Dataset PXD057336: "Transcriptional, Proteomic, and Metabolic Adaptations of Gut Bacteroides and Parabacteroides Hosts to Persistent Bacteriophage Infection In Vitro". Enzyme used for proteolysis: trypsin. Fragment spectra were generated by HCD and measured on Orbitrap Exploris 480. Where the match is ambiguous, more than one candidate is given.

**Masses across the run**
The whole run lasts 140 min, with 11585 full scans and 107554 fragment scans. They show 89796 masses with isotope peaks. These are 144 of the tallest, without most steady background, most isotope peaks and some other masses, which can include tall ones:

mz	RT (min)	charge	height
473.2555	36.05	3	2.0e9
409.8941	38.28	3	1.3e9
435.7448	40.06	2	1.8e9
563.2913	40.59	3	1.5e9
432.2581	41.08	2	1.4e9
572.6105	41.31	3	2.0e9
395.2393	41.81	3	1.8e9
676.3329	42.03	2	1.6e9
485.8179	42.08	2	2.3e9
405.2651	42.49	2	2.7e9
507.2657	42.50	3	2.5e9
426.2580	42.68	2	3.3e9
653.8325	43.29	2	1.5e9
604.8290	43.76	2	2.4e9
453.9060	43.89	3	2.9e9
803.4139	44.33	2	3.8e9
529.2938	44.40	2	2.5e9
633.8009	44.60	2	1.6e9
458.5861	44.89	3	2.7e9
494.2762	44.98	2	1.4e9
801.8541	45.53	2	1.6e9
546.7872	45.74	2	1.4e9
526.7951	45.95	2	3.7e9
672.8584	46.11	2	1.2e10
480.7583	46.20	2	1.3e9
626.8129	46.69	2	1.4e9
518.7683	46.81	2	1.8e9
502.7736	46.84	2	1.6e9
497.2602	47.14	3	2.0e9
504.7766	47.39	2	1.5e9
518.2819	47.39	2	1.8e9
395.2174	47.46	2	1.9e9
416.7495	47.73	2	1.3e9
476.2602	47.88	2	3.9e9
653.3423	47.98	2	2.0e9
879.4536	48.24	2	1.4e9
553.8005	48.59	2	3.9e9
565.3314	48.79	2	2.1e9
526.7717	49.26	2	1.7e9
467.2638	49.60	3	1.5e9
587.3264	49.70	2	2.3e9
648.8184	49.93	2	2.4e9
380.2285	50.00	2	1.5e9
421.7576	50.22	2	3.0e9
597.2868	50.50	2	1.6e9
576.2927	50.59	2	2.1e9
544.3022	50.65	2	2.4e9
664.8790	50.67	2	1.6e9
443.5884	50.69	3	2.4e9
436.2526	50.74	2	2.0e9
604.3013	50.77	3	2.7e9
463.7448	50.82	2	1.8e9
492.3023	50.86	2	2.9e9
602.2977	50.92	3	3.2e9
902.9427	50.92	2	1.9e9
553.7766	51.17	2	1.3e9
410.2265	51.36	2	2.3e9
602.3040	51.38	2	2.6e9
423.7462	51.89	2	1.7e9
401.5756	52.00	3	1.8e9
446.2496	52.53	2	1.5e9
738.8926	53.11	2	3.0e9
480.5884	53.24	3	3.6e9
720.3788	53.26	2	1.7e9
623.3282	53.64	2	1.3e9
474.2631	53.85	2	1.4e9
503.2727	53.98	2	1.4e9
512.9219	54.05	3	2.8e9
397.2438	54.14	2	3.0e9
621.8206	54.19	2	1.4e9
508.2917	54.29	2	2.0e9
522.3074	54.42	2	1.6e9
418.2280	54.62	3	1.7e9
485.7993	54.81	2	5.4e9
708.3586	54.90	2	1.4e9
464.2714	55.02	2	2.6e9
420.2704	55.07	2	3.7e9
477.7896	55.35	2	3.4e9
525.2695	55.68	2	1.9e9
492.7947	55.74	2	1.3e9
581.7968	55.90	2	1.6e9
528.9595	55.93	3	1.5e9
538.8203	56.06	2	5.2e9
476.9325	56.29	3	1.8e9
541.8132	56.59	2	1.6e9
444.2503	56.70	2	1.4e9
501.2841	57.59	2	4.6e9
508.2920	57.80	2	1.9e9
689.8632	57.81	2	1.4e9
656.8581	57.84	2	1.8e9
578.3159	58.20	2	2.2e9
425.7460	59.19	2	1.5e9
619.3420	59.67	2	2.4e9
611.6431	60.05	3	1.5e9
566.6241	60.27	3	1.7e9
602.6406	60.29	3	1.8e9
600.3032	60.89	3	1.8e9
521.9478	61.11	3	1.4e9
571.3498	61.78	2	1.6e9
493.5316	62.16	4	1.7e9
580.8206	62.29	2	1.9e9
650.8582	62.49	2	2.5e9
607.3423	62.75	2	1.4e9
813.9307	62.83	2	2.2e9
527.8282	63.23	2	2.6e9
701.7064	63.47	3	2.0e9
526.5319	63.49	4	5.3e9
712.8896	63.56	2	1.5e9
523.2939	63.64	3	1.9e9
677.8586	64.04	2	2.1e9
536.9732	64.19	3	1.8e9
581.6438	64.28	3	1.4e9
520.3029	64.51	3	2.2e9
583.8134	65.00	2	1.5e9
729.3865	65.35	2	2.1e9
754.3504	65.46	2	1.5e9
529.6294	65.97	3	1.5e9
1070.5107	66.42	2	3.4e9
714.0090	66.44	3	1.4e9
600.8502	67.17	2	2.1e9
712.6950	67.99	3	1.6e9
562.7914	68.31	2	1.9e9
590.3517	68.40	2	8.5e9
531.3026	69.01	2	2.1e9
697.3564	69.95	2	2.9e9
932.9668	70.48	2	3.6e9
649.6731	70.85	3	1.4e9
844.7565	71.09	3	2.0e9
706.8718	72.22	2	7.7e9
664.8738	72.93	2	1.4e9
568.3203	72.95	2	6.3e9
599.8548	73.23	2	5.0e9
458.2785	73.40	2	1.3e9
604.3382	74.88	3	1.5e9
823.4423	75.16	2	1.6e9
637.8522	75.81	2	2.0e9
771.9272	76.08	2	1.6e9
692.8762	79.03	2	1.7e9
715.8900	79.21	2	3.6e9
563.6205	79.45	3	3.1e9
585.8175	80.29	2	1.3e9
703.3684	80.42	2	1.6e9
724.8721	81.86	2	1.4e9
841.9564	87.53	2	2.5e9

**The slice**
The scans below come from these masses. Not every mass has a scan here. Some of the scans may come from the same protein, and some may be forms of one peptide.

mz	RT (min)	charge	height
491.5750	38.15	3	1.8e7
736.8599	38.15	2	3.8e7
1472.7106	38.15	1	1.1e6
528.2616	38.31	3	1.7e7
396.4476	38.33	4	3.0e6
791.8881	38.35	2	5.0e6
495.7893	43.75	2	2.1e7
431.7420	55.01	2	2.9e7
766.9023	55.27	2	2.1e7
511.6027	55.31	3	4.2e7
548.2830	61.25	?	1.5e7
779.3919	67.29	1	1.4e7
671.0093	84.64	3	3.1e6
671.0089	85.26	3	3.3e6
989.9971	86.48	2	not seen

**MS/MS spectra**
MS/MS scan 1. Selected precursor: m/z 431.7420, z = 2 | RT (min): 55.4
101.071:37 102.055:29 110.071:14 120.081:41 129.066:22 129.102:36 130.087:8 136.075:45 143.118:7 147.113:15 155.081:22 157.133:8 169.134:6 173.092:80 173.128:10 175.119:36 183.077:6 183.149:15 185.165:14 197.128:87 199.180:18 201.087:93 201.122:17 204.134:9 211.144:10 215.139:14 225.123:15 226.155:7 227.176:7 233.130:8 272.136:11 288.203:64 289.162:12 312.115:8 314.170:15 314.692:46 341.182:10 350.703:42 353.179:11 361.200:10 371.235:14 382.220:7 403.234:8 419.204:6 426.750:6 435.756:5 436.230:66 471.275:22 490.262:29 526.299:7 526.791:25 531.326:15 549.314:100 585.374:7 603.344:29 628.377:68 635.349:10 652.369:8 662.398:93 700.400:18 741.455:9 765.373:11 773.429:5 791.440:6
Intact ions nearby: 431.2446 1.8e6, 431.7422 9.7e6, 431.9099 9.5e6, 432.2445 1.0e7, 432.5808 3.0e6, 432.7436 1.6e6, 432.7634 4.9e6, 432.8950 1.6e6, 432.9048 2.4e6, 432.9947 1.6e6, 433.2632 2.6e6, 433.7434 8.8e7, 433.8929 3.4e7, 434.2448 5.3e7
Candidate peptides:
- AEILFNR (99%)
Source protein: Outer membrane protein assembly factor BamD (bamD, A0A4V1YW02, Bacteroides intestinalis)
Ions assigned:
- 549.314: y4
- 201.087: b2
- 662.398: y5
- 173.092: a2
- 436.230: y3
- 120.081: imm. F
- 175.119: y1
- 102.055: imm. E
- 314.170: b3
- 289.162: y2
- 272.136: y2-NH3
- 791.440: y6
- 419.204: y3-NH3
- 183.077: b2-H2O
- 773.429: y6-H2O

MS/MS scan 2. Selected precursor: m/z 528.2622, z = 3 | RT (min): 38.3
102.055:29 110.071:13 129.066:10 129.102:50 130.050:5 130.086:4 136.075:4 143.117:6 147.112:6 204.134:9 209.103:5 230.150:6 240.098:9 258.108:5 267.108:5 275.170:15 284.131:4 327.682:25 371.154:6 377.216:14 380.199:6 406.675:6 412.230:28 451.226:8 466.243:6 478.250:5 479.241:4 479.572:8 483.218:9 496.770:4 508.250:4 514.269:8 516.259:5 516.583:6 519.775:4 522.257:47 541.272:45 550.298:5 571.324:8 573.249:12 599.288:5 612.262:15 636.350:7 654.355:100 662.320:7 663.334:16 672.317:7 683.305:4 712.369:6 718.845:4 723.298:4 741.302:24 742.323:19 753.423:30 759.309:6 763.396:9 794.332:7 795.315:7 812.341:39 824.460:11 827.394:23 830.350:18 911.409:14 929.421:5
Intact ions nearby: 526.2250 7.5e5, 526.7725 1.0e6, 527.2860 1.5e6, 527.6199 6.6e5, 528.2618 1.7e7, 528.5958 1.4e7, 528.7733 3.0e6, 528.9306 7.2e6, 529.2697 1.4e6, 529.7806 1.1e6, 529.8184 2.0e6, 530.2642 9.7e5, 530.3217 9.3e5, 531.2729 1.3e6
Candidate peptides:
- EQKDEEAVLEHAGK (99%)
Source protein: Outer membrane protein assembly factor BamD (bamD, A0A4V1YW02, Bacteroides intestinalis)
Ions assigned:
- 654.355: y6
- 129.102: y1-H2O
- 522.257: precursor-H2O^3+
- 541.272: y5
- 812.341: b7-H2O
- 753.423: y7
- 102.055: a1
- 412.230: y4
- 327.682: y6^2+
- 741.302: b6-H2O
- 830.350: b7
- 663.334: y12^2+
- 612.262: b5-H2O
- 275.170: y3
- 377.216: y7^2+
- 911.409: b8-H2O
- 110.071: imm. H
- 824.460: y8
- 129.066: internal AG
- 240.098: b2-H2O
- 204.134: y2
- 483.218: b4-H2O
- 451.226: internal LEHA
- 636.350: y6-H2O
- 406.675: b7-H2O^2+
- 147.112: y1
- 371.154: b6-H2O^2+
- 759.309: b6
- 267.108: internal EH
- 209.103: internal HA
- 929.421: b8
- 599.288: y11^2+
- 258.108: b2
- 130.086: y1-NH3

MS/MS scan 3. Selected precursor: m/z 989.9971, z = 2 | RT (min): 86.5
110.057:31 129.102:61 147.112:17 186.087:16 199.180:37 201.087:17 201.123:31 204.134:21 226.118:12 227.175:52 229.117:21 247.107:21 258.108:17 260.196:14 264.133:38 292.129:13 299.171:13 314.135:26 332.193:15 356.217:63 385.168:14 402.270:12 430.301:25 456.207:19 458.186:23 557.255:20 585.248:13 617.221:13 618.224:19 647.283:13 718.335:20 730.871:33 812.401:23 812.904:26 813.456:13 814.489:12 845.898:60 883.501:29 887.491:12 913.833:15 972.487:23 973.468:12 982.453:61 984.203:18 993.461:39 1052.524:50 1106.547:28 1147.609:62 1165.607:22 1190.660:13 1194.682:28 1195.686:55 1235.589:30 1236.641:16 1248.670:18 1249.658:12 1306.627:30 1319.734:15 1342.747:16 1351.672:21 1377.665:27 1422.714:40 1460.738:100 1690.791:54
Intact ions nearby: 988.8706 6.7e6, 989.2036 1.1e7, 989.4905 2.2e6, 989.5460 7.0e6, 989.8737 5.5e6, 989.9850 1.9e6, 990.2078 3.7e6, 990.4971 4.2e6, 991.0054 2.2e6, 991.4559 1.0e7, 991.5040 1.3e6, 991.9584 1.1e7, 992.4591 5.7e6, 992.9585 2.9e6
Candidate peptides:
- LLEYPDTPYSQEALIAR (80%)
Source protein: Outer membrane protein assembly factor BamD (bamD, A0A4V1YW02, Bacteroides intestinalis), if the peptide is right
Ions assigned:
- 1460.738: y13
- 356.217: b3
- 1147.609: y10
- 227.175: b2
- 199.180: a2
- 730.871: y13^2+
- 314.135: internal PDT
- 812.904: y14^2+ 13C
- 812.401: y14^2+
- 887.491: y8

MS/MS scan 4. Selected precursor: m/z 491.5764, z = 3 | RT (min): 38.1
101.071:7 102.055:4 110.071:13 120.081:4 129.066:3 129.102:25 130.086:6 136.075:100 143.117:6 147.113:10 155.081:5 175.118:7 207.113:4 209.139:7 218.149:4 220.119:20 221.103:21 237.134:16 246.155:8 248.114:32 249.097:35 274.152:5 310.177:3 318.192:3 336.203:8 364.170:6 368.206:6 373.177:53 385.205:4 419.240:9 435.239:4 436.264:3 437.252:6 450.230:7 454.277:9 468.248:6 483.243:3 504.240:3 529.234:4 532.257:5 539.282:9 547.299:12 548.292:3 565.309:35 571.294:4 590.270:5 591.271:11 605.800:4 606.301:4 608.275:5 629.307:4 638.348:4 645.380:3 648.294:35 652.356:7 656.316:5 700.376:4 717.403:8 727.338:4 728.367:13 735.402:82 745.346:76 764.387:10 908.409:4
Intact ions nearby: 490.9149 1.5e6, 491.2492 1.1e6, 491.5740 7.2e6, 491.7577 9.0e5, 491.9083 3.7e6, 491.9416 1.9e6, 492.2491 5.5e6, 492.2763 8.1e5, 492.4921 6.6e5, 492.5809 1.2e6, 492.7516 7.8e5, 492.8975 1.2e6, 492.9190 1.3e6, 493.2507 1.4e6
Candidate peptides:
- HVVTQYPGSEEAR (99%)
Source protein: Outer membrane protein assembly factor BamD (bamD, A0A4V1YW02, Bacteroides intestinalis)
Ions assigned:
- 136.075: imm. Y
- 745.346: y7
- 373.177: y7^2+
- 565.309: b5
- 648.294: y6
- 237.134: b2
- 110.071: imm. H
- 728.367: b6
- 547.299: b5-H2O
- 591.271: y5
- 419.240: b4-H2O
- 336.203: b3
- 246.155: y2
- 209.139: a2
- 101.071: imm. Q
- 175.118: y1
- 437.252: b4
- 364.170: y7-H2O^2+
- 155.081: internal PG
- 274.152: b5-H2O^2+
- 102.055: imm. E
- 700.376: a6
- 727.338: y7-H2O
- 908.409: y8
- 504.240: y4
- 318.192: b3-H2O

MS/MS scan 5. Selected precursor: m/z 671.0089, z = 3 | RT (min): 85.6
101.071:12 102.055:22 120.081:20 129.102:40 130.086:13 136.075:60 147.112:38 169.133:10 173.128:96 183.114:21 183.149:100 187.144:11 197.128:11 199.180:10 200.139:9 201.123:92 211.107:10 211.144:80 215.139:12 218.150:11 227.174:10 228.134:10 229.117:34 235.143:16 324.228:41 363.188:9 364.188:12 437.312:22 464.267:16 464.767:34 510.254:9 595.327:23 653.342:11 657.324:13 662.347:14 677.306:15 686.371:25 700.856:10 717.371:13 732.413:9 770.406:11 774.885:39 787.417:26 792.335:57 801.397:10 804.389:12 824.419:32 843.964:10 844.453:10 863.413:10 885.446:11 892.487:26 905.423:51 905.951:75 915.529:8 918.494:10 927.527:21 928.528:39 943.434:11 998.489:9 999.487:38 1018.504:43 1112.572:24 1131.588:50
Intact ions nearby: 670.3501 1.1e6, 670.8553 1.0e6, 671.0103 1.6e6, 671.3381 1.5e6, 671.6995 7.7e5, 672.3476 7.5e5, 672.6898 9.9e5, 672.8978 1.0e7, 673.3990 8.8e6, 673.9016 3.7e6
Candidate peptides:
- SIYVDANRVDEFAELAAK (90%)
Source protein: Outer membrane protein assembly factor BamD (bamD, A0A4V1YW02, Bacteroides intestinalis)
Ions assigned:
- 173.128: a2
- 201.123: b2
- 905.951: y16^2+
- 136.075: imm. Y
- 129.102: y1-H2O
- 774.885: y14^2+
- 147.112: y1
- 824.419: y15^2+
- 102.055: imm. E
- 183.114: b2-H2O
- 120.081: imm. F
- 130.086: y1-NH3
- 717.371: y13^2+
- 364.188: b3
- 218.150: y2
- 200.139: y2-H2O
Looks chimeric with: EVINNLFFSEK, charge 2, m/z 670.35; its peaks: b2 229.117, y3 363.188, y4 510.254, y5 657.324, y6 770.406, y8 998.489

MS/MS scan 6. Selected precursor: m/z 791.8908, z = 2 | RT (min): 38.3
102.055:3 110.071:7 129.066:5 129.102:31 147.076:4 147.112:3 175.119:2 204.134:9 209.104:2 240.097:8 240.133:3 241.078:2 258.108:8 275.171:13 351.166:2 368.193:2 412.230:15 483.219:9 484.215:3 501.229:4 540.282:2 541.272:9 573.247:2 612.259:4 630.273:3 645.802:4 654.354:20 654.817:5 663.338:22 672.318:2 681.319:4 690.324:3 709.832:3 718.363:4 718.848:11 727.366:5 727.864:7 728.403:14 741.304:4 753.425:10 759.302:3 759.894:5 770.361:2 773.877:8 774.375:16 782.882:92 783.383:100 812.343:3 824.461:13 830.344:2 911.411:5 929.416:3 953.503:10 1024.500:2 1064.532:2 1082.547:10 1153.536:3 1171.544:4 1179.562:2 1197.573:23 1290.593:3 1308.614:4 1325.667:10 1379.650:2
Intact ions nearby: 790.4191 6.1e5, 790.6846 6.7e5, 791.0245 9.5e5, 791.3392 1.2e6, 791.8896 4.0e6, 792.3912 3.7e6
Same neutral mass as scan 2, in a different charge state and at about the same time. Recurring here: scan 2's y2, y3, y4, y5, y6, y7, y8 and y12^2+.
Candidate peptides:
- EQKDEEAVLEHAGK (99%)
Source protein: Outer membrane protein assembly factor BamD (bamD, A0A4V1YW02, Bacteroides intestinalis)
Ions assigned:
- 783.383: precursor-H2O^2+ 13C
- 782.882: precursor-H2O^2+
- 129.102: y1-H2O
- 1197.573: y11
- 663.338: y12^2+
- 654.354: y6
- 412.230: y4
- 824.461: y8
- 275.171: y3
- 1325.667: y12
- 1082.547: y10
- 753.425: y7
- 953.503: y9
- 541.272: y5
- 204.134: y2
- 483.219: b4-H2O
- 258.108: b2
- 240.097: b2-H2O
- 727.864: y13^2+ 13C
- 110.071: imm. H
- 727.366: y13^2+
- 129.066: internal AG
- 911.411: b8-H2O
- 718.363: y13-H2O^2+
- 501.229: b4
- 741.304: b6-H2O
- 1308.614: b11
- 681.319: b12-H2O^2+
- 645.802: b11-H2O^2+
- 612.259: b5-H2O
- 1171.544: b10
- 102.055: a1
- 929.416: b8
- 812.343: b7-H2O
- 630.273: b5
- 690.324: b12^2+
- 1153.536: b10-H2O
- 1290.593: b11-H2O
- 709.832: b13-H2O^2+
- 147.112: y1
- 368.193: b3-H2O
- 1179.562: y11-H2O
- 1064.532: y10-H2O
- 1024.500: b9-H2O
- 209.104: internal HA
- 830.344: b7
- 1379.650: b12

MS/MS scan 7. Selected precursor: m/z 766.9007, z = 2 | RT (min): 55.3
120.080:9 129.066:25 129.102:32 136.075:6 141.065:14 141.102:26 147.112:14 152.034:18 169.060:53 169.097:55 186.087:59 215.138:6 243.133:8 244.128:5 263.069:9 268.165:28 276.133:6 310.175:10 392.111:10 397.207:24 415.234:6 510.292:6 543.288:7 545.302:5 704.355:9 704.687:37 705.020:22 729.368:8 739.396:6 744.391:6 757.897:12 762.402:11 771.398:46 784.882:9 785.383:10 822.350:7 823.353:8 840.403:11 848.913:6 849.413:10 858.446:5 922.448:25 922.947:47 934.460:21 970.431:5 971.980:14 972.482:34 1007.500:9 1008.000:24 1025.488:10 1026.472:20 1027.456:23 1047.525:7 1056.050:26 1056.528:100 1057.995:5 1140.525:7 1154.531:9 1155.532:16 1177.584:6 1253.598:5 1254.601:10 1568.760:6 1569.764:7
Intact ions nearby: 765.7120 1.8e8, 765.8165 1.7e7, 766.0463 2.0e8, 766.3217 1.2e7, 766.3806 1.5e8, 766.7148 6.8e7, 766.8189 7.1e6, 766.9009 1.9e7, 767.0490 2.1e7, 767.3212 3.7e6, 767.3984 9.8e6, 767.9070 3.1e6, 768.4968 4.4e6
Candidate peptides:
- ELLDKYPESPVSR (90%)
Source protein: Outer membrane protein assembly factor BamD (bamD, A0A4V1YW02, Bacteroides intestinalis)
Ions assigned:
- 771.398: y7
- 934.460: y8
- 757.897: precursor-H2O^2+
- 762.402: b6
- 243.133: b2
- 136.075: imm. Y
- 1177.584: y10
- 744.391: b6-H2O
- 215.138: a2
- 545.302: y5
Looks chimeric with: GQPAVFQGEKVEGNDQTISYK, charge 3, m/z 765.71; its peaks: y1 147.112, b2 186.087, y2 310.175, y3 397.207, y4 510.292, y6 739.396, y9 1025.488, y10 1154.531, y11 1253.598

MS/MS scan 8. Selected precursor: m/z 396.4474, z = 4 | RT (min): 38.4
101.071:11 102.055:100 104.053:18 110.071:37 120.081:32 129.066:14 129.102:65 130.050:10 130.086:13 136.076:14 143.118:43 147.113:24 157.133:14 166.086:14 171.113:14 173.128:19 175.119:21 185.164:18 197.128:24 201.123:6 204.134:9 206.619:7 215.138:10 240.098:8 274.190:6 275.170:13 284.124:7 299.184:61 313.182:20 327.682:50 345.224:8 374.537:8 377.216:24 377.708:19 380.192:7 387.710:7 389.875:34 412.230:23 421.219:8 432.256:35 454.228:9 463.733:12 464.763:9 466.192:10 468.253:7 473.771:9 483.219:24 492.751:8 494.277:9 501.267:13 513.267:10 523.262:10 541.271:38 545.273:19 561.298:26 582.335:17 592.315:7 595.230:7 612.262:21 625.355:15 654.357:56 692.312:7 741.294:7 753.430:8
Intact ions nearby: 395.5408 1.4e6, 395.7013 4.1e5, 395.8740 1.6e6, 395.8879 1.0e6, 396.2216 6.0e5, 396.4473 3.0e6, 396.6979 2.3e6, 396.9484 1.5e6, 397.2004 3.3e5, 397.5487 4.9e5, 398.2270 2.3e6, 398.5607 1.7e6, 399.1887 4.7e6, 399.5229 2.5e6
The same neutral mass as scan 2, in a different charge state and at about the same time. Shared peaks include scan 2's y2, y3, y4, y5, y6, y6^2+, y7 and y7^2+.
Candidate peptides:
- EQKDEEAVLEHAGK (99%)
Source protein: Outer membrane protein assembly factor BamD (bamD, A0A4V1YW02, Bacteroides intestinalis)
Ions assigned:
- 102.055: a1
- 129.102: y1-H2O
- 654.357: y6
- 327.682: y6^2+
- 541.271: y5
- 110.071: imm. H
- 147.113: y1
- 483.219: b4-H2O
- 377.216: y7^2+
- 412.230: y4
- 612.262: b5-H2O
- 130.086: y1-NH3
- 275.170: y3
- 101.071: imm. Q
- 523.262: y5-H2O
- 204.134: y2
- 240.098: b2-H2O
- 753.430: y7
- 468.253: y9-H2O^2+
- 206.619: y4^2+
- 380.192: internal LEH

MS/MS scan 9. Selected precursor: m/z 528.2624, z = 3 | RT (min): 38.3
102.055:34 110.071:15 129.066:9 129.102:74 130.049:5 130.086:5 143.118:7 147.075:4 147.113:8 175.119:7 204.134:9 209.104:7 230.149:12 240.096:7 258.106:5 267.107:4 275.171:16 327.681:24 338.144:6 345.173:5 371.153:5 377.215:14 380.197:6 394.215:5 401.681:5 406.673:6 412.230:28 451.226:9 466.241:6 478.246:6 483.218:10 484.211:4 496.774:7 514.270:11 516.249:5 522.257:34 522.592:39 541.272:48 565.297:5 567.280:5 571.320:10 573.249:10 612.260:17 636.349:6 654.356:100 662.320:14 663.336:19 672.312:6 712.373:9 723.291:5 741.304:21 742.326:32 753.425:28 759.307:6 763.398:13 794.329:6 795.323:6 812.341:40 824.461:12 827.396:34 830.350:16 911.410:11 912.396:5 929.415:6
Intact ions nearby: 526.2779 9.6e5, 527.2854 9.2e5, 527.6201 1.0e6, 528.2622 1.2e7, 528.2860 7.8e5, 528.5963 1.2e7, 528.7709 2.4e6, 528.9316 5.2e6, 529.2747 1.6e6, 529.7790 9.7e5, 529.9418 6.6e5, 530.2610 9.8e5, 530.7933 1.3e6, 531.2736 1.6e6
The same precursor as scan 2 and at about the same time. The peaks in common include that scan's y4, y5, y6, y6^2+, y7, y7^2+, y8 and y12^2+.
Candidate peptides:
- EQKDEEAVLEHAGK (99%)
Source protein: Outer membrane protein assembly factor BamD (bamD, A0A4V1YW02, Bacteroides intestinalis)
Ions assigned:
- 654.356: y6
- 129.102: y1-H2O
- 541.272: y5
- 812.341: b7-H2O
- 522.592: precursor-H2O^3+ 13C
- 522.257: precursor-H2O^3+
- 102.055: a1
- 412.230: y4
- 753.425: y7
- 327.681: y6^2+
- 741.304: b6-H2O
- 663.336: y12^2+
- 612.260: b5-H2O
- 275.171: y3
- 830.350: b7
- 110.071: imm. H
- 377.215: y7^2+
- 824.461: y8
- 911.410: b8-H2O
- 483.218: b4-H2O
- 204.134: y2
- 129.066: internal AG
- 451.226: internal LEHA
- 147.113: y1
- 240.096: b2-H2O
- 209.104: internal HA
- 636.349: y6-H2O
- 406.673: b7-H2O^2+
- 759.307: b6
- 929.415: b8
- 338.144: internal EHA
- 912.396: b8-NH3
- 258.106: b2
- 130.086: y1-NH3
- 371.153: b6-H2O^2+
- 267.107: internal EH

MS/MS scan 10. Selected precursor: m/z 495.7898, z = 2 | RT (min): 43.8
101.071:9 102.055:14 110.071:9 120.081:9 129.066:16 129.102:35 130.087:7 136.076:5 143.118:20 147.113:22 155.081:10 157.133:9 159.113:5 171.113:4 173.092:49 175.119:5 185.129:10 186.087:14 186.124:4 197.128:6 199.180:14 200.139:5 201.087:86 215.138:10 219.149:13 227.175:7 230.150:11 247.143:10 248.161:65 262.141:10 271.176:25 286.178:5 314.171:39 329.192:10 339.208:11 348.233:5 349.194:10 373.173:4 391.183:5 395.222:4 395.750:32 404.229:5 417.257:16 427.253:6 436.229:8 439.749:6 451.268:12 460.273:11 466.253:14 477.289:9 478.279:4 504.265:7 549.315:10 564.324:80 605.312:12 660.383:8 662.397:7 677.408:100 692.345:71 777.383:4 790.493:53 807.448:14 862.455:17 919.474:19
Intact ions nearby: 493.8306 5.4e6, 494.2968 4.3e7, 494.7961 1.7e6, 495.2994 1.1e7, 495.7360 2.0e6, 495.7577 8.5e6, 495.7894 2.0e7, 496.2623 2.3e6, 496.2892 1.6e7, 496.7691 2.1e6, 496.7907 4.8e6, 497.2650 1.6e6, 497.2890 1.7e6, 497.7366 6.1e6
Compared with scan 1, the neutral mass is about 128.10 Da heavier. Recurring here: that scan's b2 and b3. Shifted by that mass: scan 1's y2 to 417.257 (y3 here), y3 to 564.324 (y4 here), y4 to 677.408 (y5 here), y5 to 790.493 (y6 here).
Candidate peptides:
- AEILFNRK (99%)
Source protein: Outer membrane protein assembly factor BamD (bamD, A0A4V1YW02, Bacteroides intestinalis)
Ions assigned:
- 677.408: y5
- 201.087: b2
- 564.324: y4
- 790.493: y6
- 173.092: a2
- 314.171: b3
- 129.102: y1-H2O
- 395.750: y6^2+
- 147.113: y1
- 417.257: y3
- 199.180: internal IL-CO
- 102.055: imm. E
- 451.268: y7-H2O^2+
- 339.208: y5^2+
- 460.273: y7^2+
- 120.081: imm. F
- 660.383: y5-NH3
- 130.087: y1-NH3
- 227.175: internal IL
- 427.253: b4
- 286.178: a3
Looks chimeric with: AGGISTLEDK, charge 2, m/z 495.76; its peaks: b2 129.066, b3 186.087, y2 262.141, y3 391.183, y4 504.265, y5 605.312, y6 692.345, y8 862.455, y9 919.474

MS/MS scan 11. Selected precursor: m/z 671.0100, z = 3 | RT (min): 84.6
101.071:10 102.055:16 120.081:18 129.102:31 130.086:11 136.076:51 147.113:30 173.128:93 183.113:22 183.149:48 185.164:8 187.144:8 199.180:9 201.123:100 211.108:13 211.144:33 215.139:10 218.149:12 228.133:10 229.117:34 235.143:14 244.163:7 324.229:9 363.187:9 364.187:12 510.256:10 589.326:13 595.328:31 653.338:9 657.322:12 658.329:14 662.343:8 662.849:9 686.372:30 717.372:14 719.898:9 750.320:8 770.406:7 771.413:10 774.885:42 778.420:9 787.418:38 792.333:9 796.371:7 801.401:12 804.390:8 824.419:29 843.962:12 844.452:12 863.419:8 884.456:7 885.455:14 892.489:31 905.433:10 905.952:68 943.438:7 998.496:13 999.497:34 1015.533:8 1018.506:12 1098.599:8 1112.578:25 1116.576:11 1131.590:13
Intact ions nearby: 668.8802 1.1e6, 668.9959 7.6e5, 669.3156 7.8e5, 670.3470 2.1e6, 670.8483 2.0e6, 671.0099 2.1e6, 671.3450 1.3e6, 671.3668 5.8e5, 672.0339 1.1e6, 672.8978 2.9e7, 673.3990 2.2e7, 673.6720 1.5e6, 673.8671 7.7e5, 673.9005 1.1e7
The same precursor as scan 5. Recurring here: scan 5's b2, b3, y1, y2, y13^2+, y14^2+, y15^2+ and y16^2+.
Candidate peptides:
- SIYVDANRVDEFAELAAK (90%)
Source protein: Outer membrane protein assembly factor BamD (bamD, A0A4V1YW02, Bacteroides intestinalis)
Ions assigned:
- 201.123: b2
- 173.128: a2
- 905.952: y16^2+
- 136.076: imm. Y
- 774.885: y14^2+
- 129.102: y1-H2O
- 147.113: y1
- 824.419: y15^2+
- 183.113: b2-H2O
- 120.081: imm. F
- 102.055: imm. E
- 717.372: y13^2+
- 364.187: b3
- 218.149: y2
- 130.086: y1-NH3
- 796.371: b14-H2O^2+
Looks chimeric with: EVINNLFFSEK, charge 2, m/z 670.35; its peaks: b2 229.117, y3 363.187, y4 510.256, y5 657.322, y6 770.406, y7 884.456, y8 998.496

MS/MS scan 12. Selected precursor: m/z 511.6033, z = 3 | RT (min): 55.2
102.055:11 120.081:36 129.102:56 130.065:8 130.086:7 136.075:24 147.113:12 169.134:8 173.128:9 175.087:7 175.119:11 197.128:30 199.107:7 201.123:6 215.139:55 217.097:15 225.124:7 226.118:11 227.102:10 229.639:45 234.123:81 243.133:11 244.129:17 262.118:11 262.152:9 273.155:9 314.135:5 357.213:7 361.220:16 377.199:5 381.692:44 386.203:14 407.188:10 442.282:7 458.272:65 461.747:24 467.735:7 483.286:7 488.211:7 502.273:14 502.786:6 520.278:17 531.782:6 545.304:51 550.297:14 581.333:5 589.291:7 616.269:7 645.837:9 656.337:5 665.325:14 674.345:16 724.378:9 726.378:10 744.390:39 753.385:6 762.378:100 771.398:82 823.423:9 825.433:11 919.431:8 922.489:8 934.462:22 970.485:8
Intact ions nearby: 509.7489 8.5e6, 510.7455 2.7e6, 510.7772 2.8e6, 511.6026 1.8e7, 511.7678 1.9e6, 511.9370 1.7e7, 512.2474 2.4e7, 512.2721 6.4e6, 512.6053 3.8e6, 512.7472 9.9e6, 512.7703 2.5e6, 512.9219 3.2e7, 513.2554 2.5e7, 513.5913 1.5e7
The same neutral mass as scan 7, in a different charge state and at about the same time. Recurring here: that scan's b2, y5, y7 and y8.
Candidate peptides:
- ELLDKYPESPVSR (99%)
Source protein: Outer membrane protein assembly factor BamD (bamD, A0A4V1YW02, Bacteroides intestinalis)
Ions assigned:
- 771.398: y7
- 458.272: y4
- 215.139: a2
- 545.304: y5
- 229.639: y4^2+
- 744.390: b6-H2O
- 197.128: internal PV
- 136.075: imm. Y
- 934.462: y8
- 520.278: internal LDKY
- 244.129: internal DK
- 674.345: y6
- 361.220: y3
- 386.203: y7^2+
- 175.119: y1
- 102.055: a1
- 243.133: b2
- 227.102: internal PE
- 262.152: y2
- 273.155: y5^2+
- 645.837: y11^2+
- 169.134: internal PV-CO
- 970.485: b8-H2O
- 357.213: internal LDK
- 225.124: b2-H2O
- 199.107: internal PE-CO
- 589.291: y10^2+
- 467.735: y8^2+
- 531.782: y9^2+
- 753.385: y7-H2O
- 377.199: y7-H2O^2+
- 581.333: b5-H2O
- 314.135: internal PES
- 656.337: y6-H2O

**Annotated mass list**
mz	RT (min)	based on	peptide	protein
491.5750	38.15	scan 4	HVVTQYPGSEEAR	bamD
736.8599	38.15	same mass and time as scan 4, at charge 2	HVVTQYPGSEEAR	bamD
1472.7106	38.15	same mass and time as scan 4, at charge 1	HVVTQYPGSEEAR	bamD
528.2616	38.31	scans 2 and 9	EQKDEEAVLEHAGK	bamD
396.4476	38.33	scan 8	EQKDEEAVLEHAGK	bamD
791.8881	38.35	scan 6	EQKDEEAVLEHAGK	bamD
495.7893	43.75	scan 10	AEILFNRK	bamD
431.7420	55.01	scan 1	AEILFNR	bamD
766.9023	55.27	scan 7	ELLDKYPESPVSR	bamD
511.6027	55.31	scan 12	ELLDKYPESPVSR	bamD
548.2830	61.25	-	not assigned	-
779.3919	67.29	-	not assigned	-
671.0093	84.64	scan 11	SIYVDANRVDEFAELAAK	bamD
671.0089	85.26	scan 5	SIYVDANRVDEFAELAAK	bamD
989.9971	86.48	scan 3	LLEYPDTPYSQEALIAR (uncertain)	bamD, if the peptide is right

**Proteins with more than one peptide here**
- Scans 1, 2, 4, 5, 6, 7, 8, 9, 10, 11 and 12: 6 peptides of Outer membrane protein assembly factor BamD (bamD, A0A4V1YW02, Bacteroides intestinalis). These scans cover residues 653-665, 690-702, 710-727, 789-802 and 820-827 of its 1010 residues. Scan 3 may belong here too.